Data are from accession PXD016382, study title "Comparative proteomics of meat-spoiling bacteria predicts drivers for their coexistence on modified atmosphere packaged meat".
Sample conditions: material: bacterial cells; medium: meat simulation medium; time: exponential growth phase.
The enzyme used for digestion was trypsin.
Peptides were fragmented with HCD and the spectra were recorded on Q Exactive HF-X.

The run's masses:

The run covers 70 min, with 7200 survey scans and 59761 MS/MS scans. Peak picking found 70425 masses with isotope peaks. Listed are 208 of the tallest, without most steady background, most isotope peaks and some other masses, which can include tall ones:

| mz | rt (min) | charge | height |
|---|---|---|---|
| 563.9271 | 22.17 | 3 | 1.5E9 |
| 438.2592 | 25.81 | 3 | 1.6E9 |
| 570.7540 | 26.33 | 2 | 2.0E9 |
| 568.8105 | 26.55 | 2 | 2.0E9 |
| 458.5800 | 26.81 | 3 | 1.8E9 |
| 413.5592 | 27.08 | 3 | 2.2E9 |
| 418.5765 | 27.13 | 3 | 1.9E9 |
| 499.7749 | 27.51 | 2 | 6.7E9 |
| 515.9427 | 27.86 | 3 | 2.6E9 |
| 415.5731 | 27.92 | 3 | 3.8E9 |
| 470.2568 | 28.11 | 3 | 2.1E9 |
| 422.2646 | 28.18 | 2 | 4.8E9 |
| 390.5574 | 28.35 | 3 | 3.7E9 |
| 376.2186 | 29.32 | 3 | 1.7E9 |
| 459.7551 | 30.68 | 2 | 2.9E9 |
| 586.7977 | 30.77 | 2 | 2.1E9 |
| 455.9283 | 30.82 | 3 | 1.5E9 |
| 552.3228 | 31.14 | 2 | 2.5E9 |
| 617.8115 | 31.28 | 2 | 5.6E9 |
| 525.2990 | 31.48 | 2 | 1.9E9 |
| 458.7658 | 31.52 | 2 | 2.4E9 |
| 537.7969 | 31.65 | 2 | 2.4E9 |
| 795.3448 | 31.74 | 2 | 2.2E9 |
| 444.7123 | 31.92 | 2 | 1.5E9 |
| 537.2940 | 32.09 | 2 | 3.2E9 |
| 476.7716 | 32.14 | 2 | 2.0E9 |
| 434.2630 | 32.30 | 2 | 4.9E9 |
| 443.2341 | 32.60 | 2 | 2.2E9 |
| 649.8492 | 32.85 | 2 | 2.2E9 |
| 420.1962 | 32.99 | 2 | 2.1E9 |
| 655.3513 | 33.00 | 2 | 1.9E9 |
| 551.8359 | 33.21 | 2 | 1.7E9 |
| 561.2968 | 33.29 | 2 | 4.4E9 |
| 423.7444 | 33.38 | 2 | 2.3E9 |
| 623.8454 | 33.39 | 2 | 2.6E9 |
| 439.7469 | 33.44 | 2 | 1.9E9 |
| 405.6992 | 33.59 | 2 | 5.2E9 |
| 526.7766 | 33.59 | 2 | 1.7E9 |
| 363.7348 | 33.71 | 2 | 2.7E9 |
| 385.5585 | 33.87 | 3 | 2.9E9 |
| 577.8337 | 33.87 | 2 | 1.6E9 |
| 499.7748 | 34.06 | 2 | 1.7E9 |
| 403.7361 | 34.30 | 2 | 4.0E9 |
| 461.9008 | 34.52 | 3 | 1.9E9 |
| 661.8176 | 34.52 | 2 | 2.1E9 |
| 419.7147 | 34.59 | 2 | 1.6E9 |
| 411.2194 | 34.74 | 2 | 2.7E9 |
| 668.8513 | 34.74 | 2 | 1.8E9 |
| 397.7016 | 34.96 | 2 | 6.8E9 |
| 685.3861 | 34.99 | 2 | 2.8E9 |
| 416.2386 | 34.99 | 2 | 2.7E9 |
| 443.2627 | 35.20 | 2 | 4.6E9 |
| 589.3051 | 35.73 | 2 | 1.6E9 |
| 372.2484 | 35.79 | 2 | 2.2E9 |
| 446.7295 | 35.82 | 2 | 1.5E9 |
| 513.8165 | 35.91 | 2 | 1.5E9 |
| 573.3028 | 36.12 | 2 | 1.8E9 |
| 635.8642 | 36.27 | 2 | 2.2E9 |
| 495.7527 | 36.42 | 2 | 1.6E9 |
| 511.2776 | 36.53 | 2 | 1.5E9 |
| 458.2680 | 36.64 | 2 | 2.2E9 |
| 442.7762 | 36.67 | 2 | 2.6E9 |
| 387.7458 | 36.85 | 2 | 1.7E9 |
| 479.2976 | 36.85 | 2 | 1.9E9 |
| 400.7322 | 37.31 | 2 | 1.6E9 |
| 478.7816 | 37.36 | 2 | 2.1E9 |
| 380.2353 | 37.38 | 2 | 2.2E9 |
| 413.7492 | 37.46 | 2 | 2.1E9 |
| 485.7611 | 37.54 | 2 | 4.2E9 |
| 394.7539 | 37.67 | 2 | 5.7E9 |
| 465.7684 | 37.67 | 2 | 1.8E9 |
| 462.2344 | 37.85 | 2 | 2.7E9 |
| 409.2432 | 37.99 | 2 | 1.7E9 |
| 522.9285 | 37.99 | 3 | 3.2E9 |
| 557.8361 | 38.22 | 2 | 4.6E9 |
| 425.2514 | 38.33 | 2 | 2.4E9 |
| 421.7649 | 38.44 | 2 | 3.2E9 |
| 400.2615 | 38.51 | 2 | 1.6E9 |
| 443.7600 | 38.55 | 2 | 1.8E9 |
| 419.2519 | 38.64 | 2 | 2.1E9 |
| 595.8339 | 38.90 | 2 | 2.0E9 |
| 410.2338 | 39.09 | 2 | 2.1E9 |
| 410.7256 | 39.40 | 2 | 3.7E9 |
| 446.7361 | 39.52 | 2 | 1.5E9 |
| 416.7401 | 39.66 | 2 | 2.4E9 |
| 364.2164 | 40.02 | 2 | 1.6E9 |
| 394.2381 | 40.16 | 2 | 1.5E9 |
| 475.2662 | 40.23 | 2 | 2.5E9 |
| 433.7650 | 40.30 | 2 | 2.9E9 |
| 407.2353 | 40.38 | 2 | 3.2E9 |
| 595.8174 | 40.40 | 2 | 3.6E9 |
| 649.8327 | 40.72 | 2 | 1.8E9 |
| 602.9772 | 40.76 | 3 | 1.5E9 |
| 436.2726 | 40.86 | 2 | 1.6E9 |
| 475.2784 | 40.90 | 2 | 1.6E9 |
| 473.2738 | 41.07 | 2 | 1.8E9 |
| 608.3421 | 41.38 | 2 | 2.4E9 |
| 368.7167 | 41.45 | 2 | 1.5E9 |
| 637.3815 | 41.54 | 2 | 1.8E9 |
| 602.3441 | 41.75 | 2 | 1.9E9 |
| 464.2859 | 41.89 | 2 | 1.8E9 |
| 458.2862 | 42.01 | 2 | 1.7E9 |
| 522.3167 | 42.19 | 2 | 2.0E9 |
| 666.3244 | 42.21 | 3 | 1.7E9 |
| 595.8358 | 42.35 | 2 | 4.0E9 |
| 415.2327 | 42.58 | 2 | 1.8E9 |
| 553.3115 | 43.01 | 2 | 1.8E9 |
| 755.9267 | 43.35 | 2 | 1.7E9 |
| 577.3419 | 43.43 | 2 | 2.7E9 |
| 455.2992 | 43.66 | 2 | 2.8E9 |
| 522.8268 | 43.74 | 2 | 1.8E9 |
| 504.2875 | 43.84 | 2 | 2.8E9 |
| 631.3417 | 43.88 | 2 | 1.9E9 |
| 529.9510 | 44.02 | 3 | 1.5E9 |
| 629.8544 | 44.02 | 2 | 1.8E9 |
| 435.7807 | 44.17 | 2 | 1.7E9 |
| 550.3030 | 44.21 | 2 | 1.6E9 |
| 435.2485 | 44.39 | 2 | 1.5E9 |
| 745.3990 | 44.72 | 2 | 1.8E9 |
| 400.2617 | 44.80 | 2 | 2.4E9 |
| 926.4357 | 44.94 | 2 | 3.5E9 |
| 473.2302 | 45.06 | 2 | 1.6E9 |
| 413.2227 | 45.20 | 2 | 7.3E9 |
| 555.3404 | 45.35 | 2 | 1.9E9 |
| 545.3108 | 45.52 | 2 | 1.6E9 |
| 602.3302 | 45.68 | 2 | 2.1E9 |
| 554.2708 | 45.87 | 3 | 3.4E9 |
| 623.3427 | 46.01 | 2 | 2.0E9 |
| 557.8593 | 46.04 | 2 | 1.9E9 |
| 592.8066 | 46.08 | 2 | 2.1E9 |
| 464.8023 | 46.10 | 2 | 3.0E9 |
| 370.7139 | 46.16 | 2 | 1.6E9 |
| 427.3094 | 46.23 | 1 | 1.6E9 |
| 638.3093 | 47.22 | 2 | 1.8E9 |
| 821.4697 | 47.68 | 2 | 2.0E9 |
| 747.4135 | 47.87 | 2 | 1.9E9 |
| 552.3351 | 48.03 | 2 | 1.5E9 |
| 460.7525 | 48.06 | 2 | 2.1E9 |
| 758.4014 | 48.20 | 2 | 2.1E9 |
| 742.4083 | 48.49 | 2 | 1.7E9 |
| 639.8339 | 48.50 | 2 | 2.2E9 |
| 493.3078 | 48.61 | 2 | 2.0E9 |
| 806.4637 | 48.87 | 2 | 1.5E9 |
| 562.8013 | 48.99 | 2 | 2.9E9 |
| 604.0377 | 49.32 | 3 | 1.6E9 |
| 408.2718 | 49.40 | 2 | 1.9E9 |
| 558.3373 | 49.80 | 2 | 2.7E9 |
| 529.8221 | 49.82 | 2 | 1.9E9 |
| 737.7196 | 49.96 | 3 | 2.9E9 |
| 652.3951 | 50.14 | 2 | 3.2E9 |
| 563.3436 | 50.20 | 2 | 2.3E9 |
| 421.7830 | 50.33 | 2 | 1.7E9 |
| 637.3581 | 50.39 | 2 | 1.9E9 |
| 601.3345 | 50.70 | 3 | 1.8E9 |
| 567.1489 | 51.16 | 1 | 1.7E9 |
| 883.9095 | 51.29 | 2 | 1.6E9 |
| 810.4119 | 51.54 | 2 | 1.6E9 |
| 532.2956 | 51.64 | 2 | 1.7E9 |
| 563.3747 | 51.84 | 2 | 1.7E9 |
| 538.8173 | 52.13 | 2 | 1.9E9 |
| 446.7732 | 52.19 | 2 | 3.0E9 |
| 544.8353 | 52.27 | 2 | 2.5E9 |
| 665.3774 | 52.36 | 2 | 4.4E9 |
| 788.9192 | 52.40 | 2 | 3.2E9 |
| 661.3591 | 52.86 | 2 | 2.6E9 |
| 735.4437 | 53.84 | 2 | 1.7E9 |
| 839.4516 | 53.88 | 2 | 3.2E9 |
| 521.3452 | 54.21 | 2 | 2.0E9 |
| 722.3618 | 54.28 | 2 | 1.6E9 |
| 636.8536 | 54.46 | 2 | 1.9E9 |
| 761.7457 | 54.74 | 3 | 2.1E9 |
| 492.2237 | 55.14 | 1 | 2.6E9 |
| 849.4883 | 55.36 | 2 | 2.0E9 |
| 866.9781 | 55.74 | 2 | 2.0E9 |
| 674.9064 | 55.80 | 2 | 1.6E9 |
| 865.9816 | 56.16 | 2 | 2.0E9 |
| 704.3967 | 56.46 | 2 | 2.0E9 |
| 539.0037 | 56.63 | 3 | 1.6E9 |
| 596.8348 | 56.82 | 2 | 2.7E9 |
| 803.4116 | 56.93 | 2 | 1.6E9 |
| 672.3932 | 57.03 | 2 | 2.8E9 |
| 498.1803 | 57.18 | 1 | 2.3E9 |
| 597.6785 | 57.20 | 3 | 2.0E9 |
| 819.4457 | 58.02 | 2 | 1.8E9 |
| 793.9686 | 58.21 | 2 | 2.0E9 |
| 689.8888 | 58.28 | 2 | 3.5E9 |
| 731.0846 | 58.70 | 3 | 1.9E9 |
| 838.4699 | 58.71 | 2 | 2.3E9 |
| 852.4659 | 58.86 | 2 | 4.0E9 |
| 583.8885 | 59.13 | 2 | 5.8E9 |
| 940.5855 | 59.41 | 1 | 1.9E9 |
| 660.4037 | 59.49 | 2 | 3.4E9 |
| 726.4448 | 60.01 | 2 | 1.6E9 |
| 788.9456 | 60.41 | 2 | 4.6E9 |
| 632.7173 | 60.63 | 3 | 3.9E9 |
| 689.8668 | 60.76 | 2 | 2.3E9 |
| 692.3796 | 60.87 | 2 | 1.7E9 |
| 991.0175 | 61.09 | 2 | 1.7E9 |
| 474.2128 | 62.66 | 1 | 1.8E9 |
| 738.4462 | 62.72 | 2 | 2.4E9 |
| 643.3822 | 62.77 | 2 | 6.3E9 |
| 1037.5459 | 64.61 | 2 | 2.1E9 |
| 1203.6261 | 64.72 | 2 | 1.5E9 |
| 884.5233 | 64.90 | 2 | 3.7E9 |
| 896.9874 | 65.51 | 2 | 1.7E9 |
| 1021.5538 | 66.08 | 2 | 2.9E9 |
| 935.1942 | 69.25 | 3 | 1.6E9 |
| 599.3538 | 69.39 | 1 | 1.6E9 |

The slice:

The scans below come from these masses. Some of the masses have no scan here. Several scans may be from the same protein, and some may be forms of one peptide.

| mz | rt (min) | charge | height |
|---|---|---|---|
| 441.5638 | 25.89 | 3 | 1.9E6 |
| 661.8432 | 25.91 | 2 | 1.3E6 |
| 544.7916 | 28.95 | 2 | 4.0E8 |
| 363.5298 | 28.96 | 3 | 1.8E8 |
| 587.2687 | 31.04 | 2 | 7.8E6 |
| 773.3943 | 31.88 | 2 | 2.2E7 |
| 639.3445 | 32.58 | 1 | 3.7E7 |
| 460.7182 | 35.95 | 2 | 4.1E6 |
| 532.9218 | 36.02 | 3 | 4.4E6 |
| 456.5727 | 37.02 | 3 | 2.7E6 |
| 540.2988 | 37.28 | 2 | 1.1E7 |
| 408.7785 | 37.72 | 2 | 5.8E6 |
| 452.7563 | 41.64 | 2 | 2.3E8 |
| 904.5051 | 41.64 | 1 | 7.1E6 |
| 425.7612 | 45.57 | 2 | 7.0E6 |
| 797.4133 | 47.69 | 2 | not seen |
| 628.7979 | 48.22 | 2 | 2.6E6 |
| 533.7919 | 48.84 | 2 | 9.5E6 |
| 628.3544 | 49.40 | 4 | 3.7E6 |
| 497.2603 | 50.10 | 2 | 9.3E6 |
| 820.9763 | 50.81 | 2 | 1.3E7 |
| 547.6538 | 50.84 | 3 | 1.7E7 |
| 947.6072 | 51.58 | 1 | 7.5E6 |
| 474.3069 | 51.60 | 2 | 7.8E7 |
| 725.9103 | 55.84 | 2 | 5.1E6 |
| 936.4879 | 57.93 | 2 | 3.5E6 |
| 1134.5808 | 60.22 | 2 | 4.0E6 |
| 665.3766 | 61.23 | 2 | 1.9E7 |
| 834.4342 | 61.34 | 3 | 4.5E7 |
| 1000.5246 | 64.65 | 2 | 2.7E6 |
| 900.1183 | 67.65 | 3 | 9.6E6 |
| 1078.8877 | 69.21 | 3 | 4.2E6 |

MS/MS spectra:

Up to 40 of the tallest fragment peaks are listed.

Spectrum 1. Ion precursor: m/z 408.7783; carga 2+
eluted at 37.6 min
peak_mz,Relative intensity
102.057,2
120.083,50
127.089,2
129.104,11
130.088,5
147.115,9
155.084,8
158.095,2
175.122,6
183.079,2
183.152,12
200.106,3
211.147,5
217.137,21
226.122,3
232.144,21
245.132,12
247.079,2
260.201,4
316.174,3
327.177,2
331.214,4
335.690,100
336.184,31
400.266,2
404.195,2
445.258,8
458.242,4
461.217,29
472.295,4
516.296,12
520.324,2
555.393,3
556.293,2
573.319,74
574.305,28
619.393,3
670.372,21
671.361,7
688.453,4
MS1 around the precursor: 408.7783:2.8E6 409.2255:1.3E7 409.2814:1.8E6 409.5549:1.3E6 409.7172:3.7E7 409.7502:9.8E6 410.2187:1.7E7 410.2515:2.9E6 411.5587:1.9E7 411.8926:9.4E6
Explained peaks: none made
ID: none found

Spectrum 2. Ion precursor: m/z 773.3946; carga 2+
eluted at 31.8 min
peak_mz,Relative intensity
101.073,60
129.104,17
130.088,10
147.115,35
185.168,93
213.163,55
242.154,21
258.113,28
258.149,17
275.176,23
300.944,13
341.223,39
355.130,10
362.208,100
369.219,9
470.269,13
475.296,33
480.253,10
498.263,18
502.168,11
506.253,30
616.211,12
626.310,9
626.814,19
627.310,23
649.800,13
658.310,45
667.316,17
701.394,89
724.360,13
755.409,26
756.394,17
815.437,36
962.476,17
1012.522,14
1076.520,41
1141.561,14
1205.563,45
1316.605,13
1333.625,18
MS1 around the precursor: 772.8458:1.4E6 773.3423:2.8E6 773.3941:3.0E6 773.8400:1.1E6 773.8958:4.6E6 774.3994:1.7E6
Explained peaks: 101.073 (Q immonium); 129.104 (y1-H2O); 130.088 (y1-NH3); 147.115 (y1); 185.168 (a2); 213.163 (b2); 242.154 (int. LQ); 258.113 (int. QE); 258.149 (y2-NH3); 275.176 (y2); 341.223 (b3); 362.208 (y3); 470.269 (b4); 475.296 (y4); 658.310 (y11-H2O^2); 667.316 (y11^2); 701.394 (y6); 815.437 (y7); 962.476 (y8); 1012.522 (y9-CH4SO); 1076.520 (y9); 1141.561 (y10-CH4SO); 1205.563 (y10); 1316.605 (y11-NH3); 1333.625 (y11)
ID: VLQENM[Oxidation]NPELSQK (0.99)
Source protein: Class I SAM-dependent methyltransferase (BTBSAS_10280, A0A1D2LXR1)

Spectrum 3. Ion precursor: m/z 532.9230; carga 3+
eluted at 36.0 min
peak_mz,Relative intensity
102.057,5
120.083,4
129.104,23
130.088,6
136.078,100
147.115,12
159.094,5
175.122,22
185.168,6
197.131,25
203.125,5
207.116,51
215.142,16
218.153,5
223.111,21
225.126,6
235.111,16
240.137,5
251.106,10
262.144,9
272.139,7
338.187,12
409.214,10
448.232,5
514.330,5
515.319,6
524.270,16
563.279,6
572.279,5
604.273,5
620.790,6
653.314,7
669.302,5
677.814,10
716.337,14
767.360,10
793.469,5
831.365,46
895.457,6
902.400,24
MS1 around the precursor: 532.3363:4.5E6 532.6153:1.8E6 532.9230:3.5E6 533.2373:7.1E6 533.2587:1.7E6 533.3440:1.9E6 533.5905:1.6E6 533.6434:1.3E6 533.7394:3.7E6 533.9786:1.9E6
Explained peaks: 102.057 (a1); 136.078 (Y immonium); 159.094 (W immonium); 175.122 (y1); 215.142 (a2); 225.126 (b2-H2O); 338.187 (y2); 448.232 (y6^2); 524.270 (y3); 563.279 (y8^2); 620.790 (y9^2); 653.314 (y4); 669.302 (y10-NH3^2); 677.814 (y10^2); 767.360 (y5); 895.457 (y6)
ID: ELNDTEKNEWYR (0.99)
Source protein: Fructose-1,6-bisphosphatase class 3 (fbp, A0A1D2LZ08)
Apparently also in the isolation window: YADGSYFDK, charge 2, m/z 533.24; its peaks: 147.115 (y1); 235.111 (b2); 262.144 (y2); 409.214 (y3); 572.279 (y4); 716.337 (y6); 831.365 (y7); 902.400 (y8)

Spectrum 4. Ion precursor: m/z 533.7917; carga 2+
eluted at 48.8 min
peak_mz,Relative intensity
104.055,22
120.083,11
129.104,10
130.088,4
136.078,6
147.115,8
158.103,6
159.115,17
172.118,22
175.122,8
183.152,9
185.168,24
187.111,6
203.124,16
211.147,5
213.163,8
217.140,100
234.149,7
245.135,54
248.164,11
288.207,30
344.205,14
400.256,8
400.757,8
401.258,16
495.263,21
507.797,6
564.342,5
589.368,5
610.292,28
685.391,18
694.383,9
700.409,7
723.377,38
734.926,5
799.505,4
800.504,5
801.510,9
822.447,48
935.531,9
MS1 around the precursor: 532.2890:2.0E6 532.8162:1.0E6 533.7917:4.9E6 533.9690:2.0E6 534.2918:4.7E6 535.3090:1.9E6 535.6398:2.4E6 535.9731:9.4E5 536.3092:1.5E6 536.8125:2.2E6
Explained peaks: 104.055 (M immonium); 120.083 (F immonium); 129.104 (y1-H2O); 130.088 (y1-NH3); 147.115 (y1); 185.168 (int. LV-CO); 213.163 (int. LV); 217.140 (a2); 234.149 (y2); 245.135 (b2); 344.205 (b3); 495.263 (y5); 610.292 (y6); 723.377 (y7); 822.447 (y8); 935.531 (y9)
ID: MLVIDGGFSK (0.99)
Source protein: Fructose-1,6-bisphosphatase class 3 (fbp, A0A1D2LZ08)

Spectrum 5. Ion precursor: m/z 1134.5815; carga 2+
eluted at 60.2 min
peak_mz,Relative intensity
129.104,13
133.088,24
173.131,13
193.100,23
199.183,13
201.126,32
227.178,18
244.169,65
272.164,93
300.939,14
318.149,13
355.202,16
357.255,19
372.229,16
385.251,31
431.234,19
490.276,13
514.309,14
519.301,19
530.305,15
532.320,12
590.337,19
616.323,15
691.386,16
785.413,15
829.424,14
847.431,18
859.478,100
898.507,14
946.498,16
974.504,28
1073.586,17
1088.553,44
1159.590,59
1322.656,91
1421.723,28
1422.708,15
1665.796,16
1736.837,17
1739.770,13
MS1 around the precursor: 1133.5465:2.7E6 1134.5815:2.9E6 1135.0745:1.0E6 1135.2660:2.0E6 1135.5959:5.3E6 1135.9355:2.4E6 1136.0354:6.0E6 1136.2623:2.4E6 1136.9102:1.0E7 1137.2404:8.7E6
Explained peaks: 129.104 (y1-H2O); 173.131 (a2); 201.126 (b2); 244.169 (y2); 272.164 (b3); 355.202 (y3-NH3); 357.255 (a4); 372.229 (y3); 385.251 (b4); 514.309 (b5-H2O); 519.301 (y4); 532.320 (b5); 590.337 (y5); 691.386 (y6); 829.424 (b8-H2O); 847.431 (b8); 859.478 (y8); 946.498 (b9); 974.504 (y9); 1088.553 (y10); 1159.590 (y11); 1322.656 (y12); 1421.723 (y13); 1665.796 (y15); 1736.837 (y16)
ID: SLAIFADEVYANDPATAFQPK (0.99)
Source protein: Fructose-1,6-bisphosphatase class 3 (fbp, A0A1D2LZ08)

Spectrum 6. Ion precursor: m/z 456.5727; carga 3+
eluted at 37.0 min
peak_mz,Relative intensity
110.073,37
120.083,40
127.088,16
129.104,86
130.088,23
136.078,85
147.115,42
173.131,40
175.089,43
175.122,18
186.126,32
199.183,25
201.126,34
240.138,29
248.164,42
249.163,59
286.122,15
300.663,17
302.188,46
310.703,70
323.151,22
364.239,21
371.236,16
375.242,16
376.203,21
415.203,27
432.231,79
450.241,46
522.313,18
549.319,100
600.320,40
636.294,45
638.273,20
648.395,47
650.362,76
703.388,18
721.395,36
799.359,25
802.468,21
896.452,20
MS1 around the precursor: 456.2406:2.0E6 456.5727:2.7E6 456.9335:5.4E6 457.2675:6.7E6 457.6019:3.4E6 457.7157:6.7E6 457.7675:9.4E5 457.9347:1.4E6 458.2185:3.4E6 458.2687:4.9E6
Explained peaks: none made
ID: no reliable match

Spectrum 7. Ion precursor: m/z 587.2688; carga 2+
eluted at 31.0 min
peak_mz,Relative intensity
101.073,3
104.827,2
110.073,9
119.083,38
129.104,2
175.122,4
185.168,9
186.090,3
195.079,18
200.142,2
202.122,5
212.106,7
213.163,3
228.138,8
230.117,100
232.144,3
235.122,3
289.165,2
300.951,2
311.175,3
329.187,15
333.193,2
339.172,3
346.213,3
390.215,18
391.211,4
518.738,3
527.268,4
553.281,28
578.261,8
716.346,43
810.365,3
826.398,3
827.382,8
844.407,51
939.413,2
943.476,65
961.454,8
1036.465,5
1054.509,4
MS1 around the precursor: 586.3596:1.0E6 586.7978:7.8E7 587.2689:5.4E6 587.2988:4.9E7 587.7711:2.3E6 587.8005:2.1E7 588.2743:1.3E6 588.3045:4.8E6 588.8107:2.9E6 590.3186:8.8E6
Explained peaks: 110.073 (H immonium); 175.122 (y1); 235.122 (b2); 289.165 (y2); 518.738 (y8^2); 578.261 (prec-H2O^2); 810.365 (y6); 939.413 (y7); 1036.465 (y8)
ID: HPEFNMENR (0.90)
Source protein: Fructose-1,6-bisphosphatase class 3 (fbp, A0A1D2LZ08)
Apparently also in the isolation window: TQVQYYGTGR, charge 2, m/z 586.80; its peaks: 230.117 (b2); 232.144 (y2); 329.187 (b3); 333.193 (y3); 390.215 (y4); 553.281 (y5); 716.346 (y6); 844.407 (y7); 943.476 (y8)

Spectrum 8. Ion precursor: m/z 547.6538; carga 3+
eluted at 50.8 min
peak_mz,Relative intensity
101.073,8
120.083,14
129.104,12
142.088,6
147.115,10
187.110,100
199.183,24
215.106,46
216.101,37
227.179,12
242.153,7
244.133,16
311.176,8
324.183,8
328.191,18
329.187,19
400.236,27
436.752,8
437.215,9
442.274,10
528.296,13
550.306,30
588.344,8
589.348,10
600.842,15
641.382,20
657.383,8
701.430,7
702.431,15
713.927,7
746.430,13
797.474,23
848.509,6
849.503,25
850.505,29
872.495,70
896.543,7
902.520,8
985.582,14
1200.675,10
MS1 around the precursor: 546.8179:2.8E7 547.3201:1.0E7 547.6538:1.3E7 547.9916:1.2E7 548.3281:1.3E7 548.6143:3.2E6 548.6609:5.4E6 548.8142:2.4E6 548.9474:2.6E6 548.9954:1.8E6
Explained peaks: 101.073 (Q immonium); 129.104 (y1-H2O); 147.115 (y1); 187.110 (a2); 199.183 (int. LI-CO); 215.106 (b2); 216.101 (int. SQ); 227.179 (int. LI); 242.153 (int. QL); 311.176 (int. ISQ-H2O); 328.191 (b3); 329.187 (int. ISQ); 436.752 (y8^2); 442.274 (int. LISQ); 600.842 (y11^2); 657.383 (y12^2); 713.927 (y13^2); 872.495 (y8); 985.582 (y9); 1200.675 (y11)
ID: DVLISQLPNLSDAKK (0.99)
Source protein: Class I SAM-dependent methyltransferase (BTBSAS_10280, A0A1D2LXR1)
Apparently also in the isolation window: EHVAIPVVGVIQPGAR, charge 3, m/z 547.99; its peaks: 400.236 (y4); 528.296 (y5); 550.306 (b5); 641.382 (y6); 746.430 (b7); 797.474 (y8); 896.543 (y9); 902.520 (b9)

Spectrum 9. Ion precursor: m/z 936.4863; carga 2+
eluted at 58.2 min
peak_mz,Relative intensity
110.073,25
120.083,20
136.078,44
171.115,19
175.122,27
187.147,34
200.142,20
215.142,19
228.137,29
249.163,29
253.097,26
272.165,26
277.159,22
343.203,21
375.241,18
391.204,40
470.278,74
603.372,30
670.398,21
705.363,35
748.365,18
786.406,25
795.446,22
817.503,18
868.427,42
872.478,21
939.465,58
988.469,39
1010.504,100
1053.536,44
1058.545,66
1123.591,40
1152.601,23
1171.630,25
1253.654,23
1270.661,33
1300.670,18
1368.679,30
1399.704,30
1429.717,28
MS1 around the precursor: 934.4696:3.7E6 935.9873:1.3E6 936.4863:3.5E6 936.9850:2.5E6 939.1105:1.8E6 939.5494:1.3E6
Explained peaks: 136.078 (Y immonium); 175.122 (y1); 249.163 (a2); 277.159 (b2); 375.241 (y3); 391.204 (b3); 795.446 (y7); 1053.536 (y9); 1152.601 (y10); 1253.654 (y11); 1368.679 (y12)
ID: YLNLDTVEESYGISLR (0.99)
Source protein: Fructose-1,6-bisphosphatase class 3 (fbp, A0A1D2LZ08)
Apparently also in the isolation window: TIGAVEELGEAMSIPTPR, charge 2, m/z 935.99; its peaks: 215.142 (b2); 272.165 (b3); 343.203 (b4); 470.278 (y4); 670.398 (y6); 872.478 (y8); 1058.545 (y10); 1171.630 (y11); 1300.670 (y12); 1429.717 (y13)

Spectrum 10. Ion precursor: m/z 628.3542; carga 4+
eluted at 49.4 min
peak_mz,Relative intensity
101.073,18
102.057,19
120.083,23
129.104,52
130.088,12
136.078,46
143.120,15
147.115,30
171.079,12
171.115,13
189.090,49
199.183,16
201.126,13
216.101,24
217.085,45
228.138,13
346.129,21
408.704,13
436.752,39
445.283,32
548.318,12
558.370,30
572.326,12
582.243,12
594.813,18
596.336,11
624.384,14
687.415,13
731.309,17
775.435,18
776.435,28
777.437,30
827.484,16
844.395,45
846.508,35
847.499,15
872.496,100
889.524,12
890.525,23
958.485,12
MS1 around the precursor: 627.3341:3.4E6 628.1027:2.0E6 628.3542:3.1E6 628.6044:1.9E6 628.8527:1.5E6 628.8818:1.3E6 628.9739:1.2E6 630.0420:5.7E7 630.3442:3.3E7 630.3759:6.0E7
Explained peaks: 101.073 (Q immonium); 102.057 (E immonium); 129.104 (y1-H2O); 130.088 (y1-NH3); 147.115 (y1); 189.090 (a2); 217.085 (b2); 346.129 (b3); 436.752 (y8^2); 548.318 (y10-H2O^2); 624.384 (int. PAKDVL); 775.435 (y7); 776.435 (y7 isotope); 872.496 (y8)
ID: SEEVQPAKDVLISQLPNLSDAKK picked at isotope +1 (0.60)
Source protein: Class I SAM-dependent methyltransferase (BTBSAS_10280, A0A1D2LXR1), if the peptide is right

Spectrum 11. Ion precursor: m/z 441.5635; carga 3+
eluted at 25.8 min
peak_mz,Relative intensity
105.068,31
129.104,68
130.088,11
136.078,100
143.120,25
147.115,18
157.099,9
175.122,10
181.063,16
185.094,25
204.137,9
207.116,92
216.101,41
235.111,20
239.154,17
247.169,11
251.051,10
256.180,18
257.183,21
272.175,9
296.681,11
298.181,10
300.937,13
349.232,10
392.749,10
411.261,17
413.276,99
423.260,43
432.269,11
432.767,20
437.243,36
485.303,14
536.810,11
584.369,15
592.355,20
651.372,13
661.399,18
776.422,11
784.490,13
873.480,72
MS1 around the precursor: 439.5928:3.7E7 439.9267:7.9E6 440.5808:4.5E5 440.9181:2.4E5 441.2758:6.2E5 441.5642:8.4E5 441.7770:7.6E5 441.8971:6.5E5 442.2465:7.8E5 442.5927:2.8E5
Explained peaks: 129.104 (y1-H2O); 130.088 (y1-NH3); 136.078 (Y immonium); 147.115 (y1); 207.116 (a2); 235.111 (b2); 437.243 (y8^2); 661.399 (y6); 776.422 (y7); 873.480 (y8)
ID: AYSQPDGSEIKK (0.90)
Source protein: Fructose-1,6-bisphosphatase class 3 (fbp, A0A1D2LZ08)

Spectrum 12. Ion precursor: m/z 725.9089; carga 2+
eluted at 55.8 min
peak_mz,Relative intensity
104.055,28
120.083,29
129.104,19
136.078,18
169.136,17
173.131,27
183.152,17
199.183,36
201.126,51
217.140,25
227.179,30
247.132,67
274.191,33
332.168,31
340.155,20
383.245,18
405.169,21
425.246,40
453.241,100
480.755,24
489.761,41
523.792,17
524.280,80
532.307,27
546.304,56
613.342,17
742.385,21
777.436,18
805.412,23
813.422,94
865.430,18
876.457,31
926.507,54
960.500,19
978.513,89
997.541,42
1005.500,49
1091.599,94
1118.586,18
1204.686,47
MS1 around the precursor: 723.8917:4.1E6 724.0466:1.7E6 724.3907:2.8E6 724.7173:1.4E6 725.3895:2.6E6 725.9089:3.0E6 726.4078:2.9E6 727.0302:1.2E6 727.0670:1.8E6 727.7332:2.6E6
Explained peaks: 199.183 (a2); 227.179 (b2); 247.132 (y2); 480.755 (b9-H2O^2); 489.761 (b9^2); 546.304 (b10^2); 777.436 (b7); 960.500 (b9-H2O); 978.513 (b9); 1091.599 (b10); 1204.686 (b11)
ID: LIHQDGLSNLLID (0.85)
Source protein: Class I SAM-dependent methyltransferase (BTBSAS_10280, A0A1D2LXR1)

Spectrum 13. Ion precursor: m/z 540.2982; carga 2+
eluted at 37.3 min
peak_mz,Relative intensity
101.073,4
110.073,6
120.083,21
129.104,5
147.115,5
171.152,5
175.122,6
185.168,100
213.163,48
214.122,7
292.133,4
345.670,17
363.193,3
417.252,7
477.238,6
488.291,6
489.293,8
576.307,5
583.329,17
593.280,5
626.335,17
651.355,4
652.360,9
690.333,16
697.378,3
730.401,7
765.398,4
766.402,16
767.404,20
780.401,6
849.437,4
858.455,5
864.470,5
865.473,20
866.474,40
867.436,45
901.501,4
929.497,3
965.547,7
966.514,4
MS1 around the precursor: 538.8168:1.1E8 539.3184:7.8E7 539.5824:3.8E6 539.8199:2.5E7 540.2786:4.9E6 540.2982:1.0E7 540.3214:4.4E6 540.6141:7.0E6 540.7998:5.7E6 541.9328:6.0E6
Explained peaks: 120.083 (F immonium); 129.104 (y1-H2O); 147.115 (y1); 185.168 (a2); 213.163 (b2); 214.122 (int. VN); 292.133 (int. SGF); 363.193 (y3); 477.238 (y4); 576.307 (y5); 780.401 (y7); 867.436 (y8)
ID: LVSGFVNSEK (0.99)
Source protein: Fructose-1,6-bisphosphatase class 3 (fbp, A0A1D2LZ08)
Apparently also in the isolation window: TRPVEFQAPGVM[Oxidation]DR, charge 3, m/z 540.28; its peaks: 175.122 (y1); 583.329 (b5); 593.280 (y5); 690.333 (y6); 730.401 (b6); 858.455 (b7); 929.497 (b8)

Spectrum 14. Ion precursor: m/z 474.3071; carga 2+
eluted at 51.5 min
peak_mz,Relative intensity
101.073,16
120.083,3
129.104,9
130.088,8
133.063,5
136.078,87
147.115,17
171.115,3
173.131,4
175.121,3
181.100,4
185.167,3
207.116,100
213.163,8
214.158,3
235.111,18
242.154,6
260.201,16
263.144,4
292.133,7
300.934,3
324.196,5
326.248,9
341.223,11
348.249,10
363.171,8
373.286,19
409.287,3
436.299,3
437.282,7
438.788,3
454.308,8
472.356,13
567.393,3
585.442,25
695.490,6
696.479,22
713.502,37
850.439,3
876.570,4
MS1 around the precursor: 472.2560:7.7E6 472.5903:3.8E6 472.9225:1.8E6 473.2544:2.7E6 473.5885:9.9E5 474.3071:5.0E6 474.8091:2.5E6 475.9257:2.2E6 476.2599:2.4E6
Explained peaks: 101.073 (Q immonium); 129.104 (y1-H2O); 130.088 (y1-NH3); 136.078 (Y immonium); 147.115 (y1); 185.167 (int. LV-CO); 207.116 (a2); 213.163 (int. LV); 214.158 (int. QL-CO); 235.111 (b2); 242.154 (int. QL); 260.201 (y2); 292.133 (int. YQ); 326.248 (int. LVL); 341.223 (int. QLV); 363.171 (b3); 373.286 (y3); 438.788 (y7^2); 454.308 (int. QLVL); 472.356 (y4); 585.442 (y5); 696.479 (y6-NH3); 713.502 (y6); 876.570 (y7)
ID: AYQLVLLK (0.99)
Source protein: Class I SAM-dependent methyltransferase (BTBSAS_10280, A0A1D2LXR1)

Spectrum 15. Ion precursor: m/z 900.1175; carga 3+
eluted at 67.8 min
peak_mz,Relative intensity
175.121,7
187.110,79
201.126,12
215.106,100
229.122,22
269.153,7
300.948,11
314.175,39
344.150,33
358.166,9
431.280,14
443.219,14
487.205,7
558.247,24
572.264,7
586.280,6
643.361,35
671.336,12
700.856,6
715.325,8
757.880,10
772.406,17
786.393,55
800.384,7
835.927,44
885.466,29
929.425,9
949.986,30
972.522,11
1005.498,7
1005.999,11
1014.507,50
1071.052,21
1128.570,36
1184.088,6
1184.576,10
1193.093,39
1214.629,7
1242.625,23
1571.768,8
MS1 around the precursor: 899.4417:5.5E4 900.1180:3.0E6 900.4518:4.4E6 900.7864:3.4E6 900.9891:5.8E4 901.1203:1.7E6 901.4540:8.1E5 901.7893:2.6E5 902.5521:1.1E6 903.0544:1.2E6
Explained peaks: 175.121 (y1); 187.110 (a2); 201.126 (int. SI); 215.106 (b2); 229.122 (int. VE); 314.175 (b3); 344.150 (int. VED); 358.166 (int. EDI); 431.280 (y3); 443.219 (b4); 558.247 (b5); 643.361 (y5); 671.336 (b6); 700.856 (y11^2); 757.880 (y12^2); 772.406 (y6); 786.393 (y13^2); 800.384 (b7); 835.927 (y14^2); 885.466 (y15^2); 929.425 (b8); 949.986 (y16^2); 972.522 (y8); 1005.498 (y17-H2O^2); 1005.999 (y17-NH3^2); 1014.507 (y17^2); 1071.052 (y18^2); 1128.570 (y19^2); 1184.088 (y20-H2O^2); 1184.576 (b11); 1193.093 (y20^2); 1214.629 (y10); 1242.625 (y21^2); 1571.768 (y13)
ID: DVVEDIEEVVGNWNQSIEPDKQR (0.99)
Source protein: YtxH domain-containing protein (CNY62_03310, A0A1D2LPN1)

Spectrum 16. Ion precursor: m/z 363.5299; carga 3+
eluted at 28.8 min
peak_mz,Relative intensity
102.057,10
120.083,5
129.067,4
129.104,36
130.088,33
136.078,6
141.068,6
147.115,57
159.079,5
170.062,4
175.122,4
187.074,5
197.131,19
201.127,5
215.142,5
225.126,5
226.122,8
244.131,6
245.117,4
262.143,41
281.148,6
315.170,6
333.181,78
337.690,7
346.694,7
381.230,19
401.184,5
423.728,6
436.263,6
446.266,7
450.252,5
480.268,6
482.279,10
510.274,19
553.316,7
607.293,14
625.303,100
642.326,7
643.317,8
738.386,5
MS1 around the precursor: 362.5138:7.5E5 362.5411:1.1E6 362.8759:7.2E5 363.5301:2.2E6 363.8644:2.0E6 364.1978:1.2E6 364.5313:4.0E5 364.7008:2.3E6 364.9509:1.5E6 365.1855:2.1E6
Explained peaks: 102.057 (a1); 129.104 (y1-H2O); 130.088 (y1-NH3); 147.115 (y1); 159.079 (int. AD-CO); 187.074 (int. AD); 215.142 (a2); 225.126 (b2-H2O); 244.131 (y2-H2O); 245.117 (y2-NH3); 262.143 (y2); 281.148 (y5^2); 315.170 (y3-H2O); 333.181 (y3); 381.230 (b3-H2O); 401.184 (int. RED); 423.728 (y7^2); 446.266 (y4); 480.268 (y8^2); 510.274 (b4-H2O); 625.303 (b5-H2O); 643.317 (b5); 738.386 (b6-H2O)
ID: ELREDIADK (0.99)
Source protein: YtxH domain-containing protein (CNY62_03310, A0A1D2LPN1)

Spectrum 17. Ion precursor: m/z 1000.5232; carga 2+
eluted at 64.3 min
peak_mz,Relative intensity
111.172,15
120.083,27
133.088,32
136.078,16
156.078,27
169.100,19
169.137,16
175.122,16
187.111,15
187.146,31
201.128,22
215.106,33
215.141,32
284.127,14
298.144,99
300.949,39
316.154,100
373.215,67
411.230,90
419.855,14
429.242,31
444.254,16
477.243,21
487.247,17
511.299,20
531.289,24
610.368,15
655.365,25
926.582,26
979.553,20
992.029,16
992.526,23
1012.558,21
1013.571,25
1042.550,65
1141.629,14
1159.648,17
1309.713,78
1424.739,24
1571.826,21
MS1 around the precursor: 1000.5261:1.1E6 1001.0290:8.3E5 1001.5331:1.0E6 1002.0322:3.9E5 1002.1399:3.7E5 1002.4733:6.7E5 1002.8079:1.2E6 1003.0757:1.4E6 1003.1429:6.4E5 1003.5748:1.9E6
Explained peaks: 120.083 (F immonium); 156.078 (y1); 169.100 (int. PA); 187.111 (a2); 187.146 (int. TI-CO); 201.128 (int. VT); 215.106 (b2); 215.141 (int. TI); 284.127 (int. DPA); 298.144 (b3-H2O); 316.154 (b3); 411.230 (b4-H2O); 429.242 (b4); 477.243 (int. TIFD); 487.247 (y4); 655.365 (y13^2); 1042.550 (y10); 1141.629 (y11); 1309.713 (y13); 1424.739 (y14); 1571.826 (y15)
ID: DVTIFDPAVGTGNLLMTVH (0.90)
Source protein: Class I SAM-dependent methyltransferase (BTBSAS_10280, A0A1D2LXR1)

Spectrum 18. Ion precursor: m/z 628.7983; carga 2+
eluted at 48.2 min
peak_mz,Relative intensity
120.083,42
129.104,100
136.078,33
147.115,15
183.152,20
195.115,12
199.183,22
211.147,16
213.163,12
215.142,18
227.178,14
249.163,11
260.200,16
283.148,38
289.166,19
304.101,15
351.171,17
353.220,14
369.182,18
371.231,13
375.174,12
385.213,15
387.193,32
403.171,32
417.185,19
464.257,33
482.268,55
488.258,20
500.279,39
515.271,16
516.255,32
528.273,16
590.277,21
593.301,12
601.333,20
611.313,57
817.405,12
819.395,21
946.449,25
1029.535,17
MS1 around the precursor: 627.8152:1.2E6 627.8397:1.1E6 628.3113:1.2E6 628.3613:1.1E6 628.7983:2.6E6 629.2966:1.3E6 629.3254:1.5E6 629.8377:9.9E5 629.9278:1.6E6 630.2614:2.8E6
Explained peaks: 120.083 (F immonium); 136.078 (Y immonium); 283.148 (a2); 289.166 (y2); 590.277 (y4); 817.405 (y6); 946.449 (y7)
ID: FYENIWDNR (0.99)
Source protein: Cysteine hydrolase (CNY62_12760, A0A1D2L5H9)

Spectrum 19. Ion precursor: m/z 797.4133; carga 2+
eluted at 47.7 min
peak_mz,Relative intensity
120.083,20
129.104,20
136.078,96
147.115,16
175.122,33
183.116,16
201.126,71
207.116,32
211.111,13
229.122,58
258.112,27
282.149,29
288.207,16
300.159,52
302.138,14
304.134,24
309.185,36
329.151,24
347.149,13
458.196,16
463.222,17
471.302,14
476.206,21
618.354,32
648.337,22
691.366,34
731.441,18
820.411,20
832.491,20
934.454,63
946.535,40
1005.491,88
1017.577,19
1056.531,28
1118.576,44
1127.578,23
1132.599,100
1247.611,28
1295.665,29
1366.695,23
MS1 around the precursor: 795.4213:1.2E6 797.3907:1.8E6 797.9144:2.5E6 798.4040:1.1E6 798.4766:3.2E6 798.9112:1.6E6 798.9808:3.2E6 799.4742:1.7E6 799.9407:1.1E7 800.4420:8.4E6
Explained peaks: 129.104 (y1-H2O); 136.078 (Y immonium); 147.115 (y1); 201.126 (a2); 211.111 (b2-H2O); 229.122 (b2); 282.149 (b3-H2O); 300.159 (b3); 463.222 (b4); 618.354 (y5); 731.441 (y6); 832.491 (y7); 946.535 (y8); 1017.577 (y9)
ID: EVAYNANTLTEQLK (0.90)
Source protein: YtxH domain-containing protein (CNY62_03310, A0A1D2LPN1)

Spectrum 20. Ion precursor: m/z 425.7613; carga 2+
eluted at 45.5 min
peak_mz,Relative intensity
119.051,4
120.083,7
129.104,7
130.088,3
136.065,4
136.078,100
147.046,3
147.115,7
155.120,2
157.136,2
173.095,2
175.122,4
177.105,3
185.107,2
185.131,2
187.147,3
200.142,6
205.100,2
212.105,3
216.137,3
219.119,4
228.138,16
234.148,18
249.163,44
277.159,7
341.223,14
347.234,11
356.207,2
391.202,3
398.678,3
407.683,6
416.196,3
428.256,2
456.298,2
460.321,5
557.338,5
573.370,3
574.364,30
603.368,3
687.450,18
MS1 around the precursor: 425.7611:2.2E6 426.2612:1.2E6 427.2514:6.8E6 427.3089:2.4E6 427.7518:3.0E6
Explained peaks: 129.104 (y1-H2O); 130.088 (y1-NH3); 136.078 (Y immonium); 147.115 (y1); 200.142 (int. LN-CO); 216.137 (y2-H2O); 228.138 (int. LN); 234.148 (y2); 249.163 (a2); 277.159 (b2); 341.223 (int. LNL); 347.234 (y3); 391.202 (b3); 428.256 (int. NLLS); 460.321 (y4); 557.338 (y5-NH3); 574.364 (y5); 687.450 (y6)
ID: YLNLLSK (0.99)
Source protein: Fructose-1,6-bisphosphatase class 3 (fbp, A0A1D2LZ08)

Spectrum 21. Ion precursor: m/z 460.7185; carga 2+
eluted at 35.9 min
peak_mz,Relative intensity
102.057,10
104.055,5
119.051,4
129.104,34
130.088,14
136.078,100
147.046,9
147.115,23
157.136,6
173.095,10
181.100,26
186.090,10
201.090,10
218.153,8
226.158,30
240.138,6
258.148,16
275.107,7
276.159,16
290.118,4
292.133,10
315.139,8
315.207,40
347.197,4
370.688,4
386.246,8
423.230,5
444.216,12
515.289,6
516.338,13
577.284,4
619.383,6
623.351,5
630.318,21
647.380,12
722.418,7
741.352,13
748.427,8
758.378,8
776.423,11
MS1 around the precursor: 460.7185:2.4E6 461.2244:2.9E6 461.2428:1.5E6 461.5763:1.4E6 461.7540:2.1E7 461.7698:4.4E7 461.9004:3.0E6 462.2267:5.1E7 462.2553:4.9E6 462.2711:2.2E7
Explained peaks: 130.088 (y1-NH3); 136.078 (Y immonium); 147.115 (y1); 258.148 (y2-H2O); 276.159 (y2); 423.230 (y3)
ID: GNYYFEK (0.90)
Source protein: Na+/H+ antiporter subunit A (CNY62_07505, A0A1D2K0W8)

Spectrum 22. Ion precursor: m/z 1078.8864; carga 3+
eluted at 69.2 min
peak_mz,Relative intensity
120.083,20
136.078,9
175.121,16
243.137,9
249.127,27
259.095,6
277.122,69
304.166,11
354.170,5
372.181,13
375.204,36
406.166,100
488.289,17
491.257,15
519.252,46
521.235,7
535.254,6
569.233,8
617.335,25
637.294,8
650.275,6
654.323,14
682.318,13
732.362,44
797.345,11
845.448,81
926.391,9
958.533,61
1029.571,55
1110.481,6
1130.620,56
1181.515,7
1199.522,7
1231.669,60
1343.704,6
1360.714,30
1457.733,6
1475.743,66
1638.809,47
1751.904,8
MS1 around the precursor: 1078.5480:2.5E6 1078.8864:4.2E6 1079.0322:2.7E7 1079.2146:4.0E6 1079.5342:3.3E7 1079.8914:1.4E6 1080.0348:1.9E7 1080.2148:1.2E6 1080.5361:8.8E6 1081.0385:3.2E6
Explained peaks: none made
ID: unknown

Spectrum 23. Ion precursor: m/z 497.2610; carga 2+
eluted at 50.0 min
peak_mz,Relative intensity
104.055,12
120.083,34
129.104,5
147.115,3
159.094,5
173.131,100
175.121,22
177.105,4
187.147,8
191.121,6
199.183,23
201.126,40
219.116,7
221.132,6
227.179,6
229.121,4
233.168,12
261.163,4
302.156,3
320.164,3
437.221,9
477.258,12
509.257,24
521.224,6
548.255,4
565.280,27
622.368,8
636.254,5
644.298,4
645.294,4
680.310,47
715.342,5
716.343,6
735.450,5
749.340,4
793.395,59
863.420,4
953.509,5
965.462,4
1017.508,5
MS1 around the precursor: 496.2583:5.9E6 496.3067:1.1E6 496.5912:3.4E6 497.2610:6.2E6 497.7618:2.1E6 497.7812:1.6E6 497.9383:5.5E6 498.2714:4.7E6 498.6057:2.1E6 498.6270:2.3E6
Explained peaks: 120.083 (F immonium); 173.131 (a2); 175.121 (y1); 199.183 (int. LL-CO); 201.126 (b2); 227.179 (int. LL); 229.121 (int. LD); 437.221 (y3); 548.255 (y4-NH3); 565.280 (y4); 680.310 (y5); 793.395 (y6)
ID: SLLDQFDR (0.99)
Source protein: Fructose-1,6-bisphosphatase class 3 (fbp, A0A1D2LZ08)

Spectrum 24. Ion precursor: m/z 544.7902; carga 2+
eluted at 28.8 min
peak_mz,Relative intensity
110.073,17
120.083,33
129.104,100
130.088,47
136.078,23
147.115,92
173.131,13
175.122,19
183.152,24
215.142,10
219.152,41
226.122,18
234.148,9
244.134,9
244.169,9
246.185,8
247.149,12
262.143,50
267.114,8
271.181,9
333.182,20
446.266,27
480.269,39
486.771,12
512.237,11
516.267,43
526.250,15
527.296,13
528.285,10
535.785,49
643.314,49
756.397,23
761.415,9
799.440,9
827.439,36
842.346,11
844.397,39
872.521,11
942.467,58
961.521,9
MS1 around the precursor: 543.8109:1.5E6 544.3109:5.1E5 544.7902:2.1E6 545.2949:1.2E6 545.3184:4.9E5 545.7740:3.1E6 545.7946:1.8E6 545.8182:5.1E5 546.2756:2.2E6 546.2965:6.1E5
The same neutral mass as scan 16, in a different charge state and at about the same time. Recurring here: scan 16's b5, y1, y2, y3, y4 and y8^2.
Explained peaks: 129.104 (y1-H2O); 130.088 (y1-NH3); 147.115 (y1); 215.142 (a2); 244.134 (y2-H2O); 262.143 (y2); 333.182 (y3); 446.266 (y4); 480.269 (y8^2); 528.285 (b4); 535.785 (prec-H2O^2); 643.314 (b5); 756.397 (b6); 799.440 (a7); 827.439 (b7); 942.467 (b8)
ID: ELREDIADK (0.99)
Source protein: YtxH domain-containing protein (CNY62_03310, A0A1D2LPN1)

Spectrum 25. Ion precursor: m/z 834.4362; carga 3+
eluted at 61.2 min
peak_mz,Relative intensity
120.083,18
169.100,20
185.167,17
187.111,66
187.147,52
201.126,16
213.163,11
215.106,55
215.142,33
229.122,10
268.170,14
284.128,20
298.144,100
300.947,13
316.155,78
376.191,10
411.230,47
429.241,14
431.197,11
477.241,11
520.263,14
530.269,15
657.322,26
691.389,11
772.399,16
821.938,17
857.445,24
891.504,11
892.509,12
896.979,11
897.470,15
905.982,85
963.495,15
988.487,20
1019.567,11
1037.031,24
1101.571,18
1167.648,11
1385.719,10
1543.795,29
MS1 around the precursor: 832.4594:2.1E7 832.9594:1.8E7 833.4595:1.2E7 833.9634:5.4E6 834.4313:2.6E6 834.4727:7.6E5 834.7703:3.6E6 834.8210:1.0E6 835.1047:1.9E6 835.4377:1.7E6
Compared with scan 17, the neutral mass is about 501.25 Da heavier. The peaks in common include scan 17's b2, b3 and b4. Moved by the same mass, divided by the ion's charge: scan 17's y1 to 657.322 (y5 here), y4 to 988.487 (y8 here), y10 to 1543.795 (y14 here), y13^2 to 905.982 (y17^2 here).
Explained peaks: 120.083 (F immonium); 169.100 (int. PA); 187.111 (a2); 187.147 (int. TI-CO); 201.126 (int. VT); 215.106 (b2); 215.142 (int. TI); 268.170 (int. PAV); 284.128 (int. DPA); 298.144 (b3-H2O); 316.155 (b3); 376.191 (int. IFD); 411.230 (b4-H2O); 429.241 (b4); 431.197 (int. FDPA); 477.241 (int. TIFD); 520.263 (y4); 657.322 (y5); 772.399 (y14^2); 821.938 (y15^2); 857.445 (y7); 896.979 (y17-H2O^2); 897.470 (y17-NH3^2); 905.982 (y17^2); 963.495 (y18^2); 988.487 (y8); 1037.031 (y19^2); 1101.571 (y9); 1385.719 (y12); 1543.795 (y14)
ID: DVTIFDPAVGTGNLLMTVHNQMK (0.99)
Source protein: Class I SAM-dependent methyltransferase (BTBSAS_10280, A0A1D2LXR1)

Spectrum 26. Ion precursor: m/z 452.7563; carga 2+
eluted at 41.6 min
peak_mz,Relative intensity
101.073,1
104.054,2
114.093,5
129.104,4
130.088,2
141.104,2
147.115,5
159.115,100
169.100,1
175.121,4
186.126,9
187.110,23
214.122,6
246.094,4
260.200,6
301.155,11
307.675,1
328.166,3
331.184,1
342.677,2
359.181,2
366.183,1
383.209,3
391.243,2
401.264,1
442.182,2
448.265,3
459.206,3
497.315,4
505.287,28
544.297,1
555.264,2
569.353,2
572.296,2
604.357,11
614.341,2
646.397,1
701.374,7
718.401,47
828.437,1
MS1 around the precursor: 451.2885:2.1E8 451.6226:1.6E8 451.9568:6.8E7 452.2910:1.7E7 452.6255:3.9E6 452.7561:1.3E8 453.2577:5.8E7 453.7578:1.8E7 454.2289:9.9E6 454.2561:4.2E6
Explained peaks: 104.054 (M immonium); 129.104 (y1-H2O); 130.088 (y1-NH3); 147.115 (y1); 159.115 (a2); 169.100 (b2-H2O); 186.126 (int. VN-CO); 187.110 (b2); 214.122 (int. VN); 246.094 (int. GGM); 260.200 (y2); 301.155 (b3); 328.166 (int. NVGG); 359.181 (int. GGML); 391.243 (y3); 448.265 (y4); 505.287 (y5); 604.357 (y6); 701.374 (y7-NH3); 718.401 (y7)
ID: SVNVGGMLK (0.99)
Source protein: YtxH domain-containing protein (CNY62_03310, A0A1D2LPN1)

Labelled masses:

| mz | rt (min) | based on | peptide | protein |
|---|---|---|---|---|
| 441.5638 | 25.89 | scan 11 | AYSQPDGSEIKK | fbp |
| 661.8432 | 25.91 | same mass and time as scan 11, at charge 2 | AYSQPDGSEIKK | fbp |
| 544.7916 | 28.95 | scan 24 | ELREDIADK | YtxH domain-containing protein (A0A1D2LPN1) |
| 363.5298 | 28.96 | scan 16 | ELREDIADK | YtxH domain-containing protein (A0A1D2LPN1) |
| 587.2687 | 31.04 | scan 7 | HPEFNMENR | fbp |
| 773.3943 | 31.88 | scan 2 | VLQENM[Oxidation]NPELSQK | Class I SAM-dependent methyltransferase (A0A1D2LXR1) |
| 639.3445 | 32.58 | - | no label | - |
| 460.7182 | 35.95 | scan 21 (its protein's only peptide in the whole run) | GNYYFEK | Na+/H+ antiporter subunit A (A0A1D2K0W8) (rests on one peptide) |
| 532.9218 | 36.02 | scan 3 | ELNDTEKNEWYR | fbp |
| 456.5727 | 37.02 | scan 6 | no label | - |
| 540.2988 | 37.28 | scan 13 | LVSGFVNSEK | fbp |
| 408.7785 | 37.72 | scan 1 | no label | - |
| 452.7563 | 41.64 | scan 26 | SVNVGGMLK | YtxH domain-containing protein (A0A1D2LPN1) |
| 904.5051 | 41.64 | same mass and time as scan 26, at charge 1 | SVNVGGMLK | YtxH domain-containing protein (A0A1D2LPN1) |
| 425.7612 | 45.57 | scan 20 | YLNLLSK | fbp |
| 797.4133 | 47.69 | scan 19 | EVAYNANTLTEQLK | YtxH domain-containing protein (A0A1D2LPN1) |
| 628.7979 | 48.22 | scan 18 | FYENIWDNR | Cysteine hydrolase (A0A1D2L5H9) |
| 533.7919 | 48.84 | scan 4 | MLVIDGGFSK | fbp |
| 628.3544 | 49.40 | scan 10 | SEEVQPAKDVLISQLPNLSDAKK picked at isotope +1 (uncertain) | Class I SAM-dependent methyltransferase (A0A1D2LXR1), if the peptide is right |
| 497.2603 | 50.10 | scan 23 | SLLDQFDR | fbp |
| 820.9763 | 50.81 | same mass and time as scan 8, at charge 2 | DVLISQLPNLSDAKK | Class I SAM-dependent methyltransferase (A0A1D2LXR1) |
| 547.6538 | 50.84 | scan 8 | DVLISQLPNLSDAKK | Class I SAM-dependent methyltransferase (A0A1D2LXR1) |
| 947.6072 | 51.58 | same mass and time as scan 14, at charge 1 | AYQLVLLK | Class I SAM-dependent methyltransferase (A0A1D2LXR1) |
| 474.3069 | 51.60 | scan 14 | AYQLVLLK | Class I SAM-dependent methyltransferase (A0A1D2LXR1) |
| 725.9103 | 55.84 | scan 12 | LIHQDGLSNLLID | Class I SAM-dependent methyltransferase (A0A1D2LXR1) |
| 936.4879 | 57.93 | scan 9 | YLNLDTVEESYGISLR | fbp |
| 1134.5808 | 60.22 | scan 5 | SLAIFADEVYANDPATAFQPK | fbp |
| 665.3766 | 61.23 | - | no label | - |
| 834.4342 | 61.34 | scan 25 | DVTIFDPAVGTGNLLMTVHNQMK | Class I SAM-dependent methyltransferase (A0A1D2LXR1) |
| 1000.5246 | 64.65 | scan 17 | DVTIFDPAVGTGNLLMTVH | Class I SAM-dependent methyltransferase (A0A1D2LXR1) |
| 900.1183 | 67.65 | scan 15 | DVVEDIEEVVGNWNQSIEPDKQR | YtxH domain-containing protein (A0A1D2LPN1) |
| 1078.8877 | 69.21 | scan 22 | no label | - |

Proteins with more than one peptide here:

- Scans 2, 8, 12, 14, 17 and 25: 6 peptides of Class I SAM-dependent methyltransferase (BTBSAS_10280, A0A1D2LXR1). These scans cover residues 45-57, 78-85, 120-142, 175-187 and 301-315 of its 330 residues. Scan 10 may belong here too.
- Scans 3, 4, 5, 7, 9, 11, 13, 20 and 23: 9 peptides of Fructose-1,6-bisphosphatase class 3 (fbp, A0A1D2LZ08). These scans cover residues 8-14, 101-112, 253-289, 326-334, 383-392, 442-449, 454-465 and 557-566 of its 656 residues.
- Scans 15, 16, 19, 24 and 26: 4 peptides of YtxH domain-containing protein (CNY62_03310, A0A1D2LPN1). These scans cover residues 31-62 and 74-96 of its 117 residues.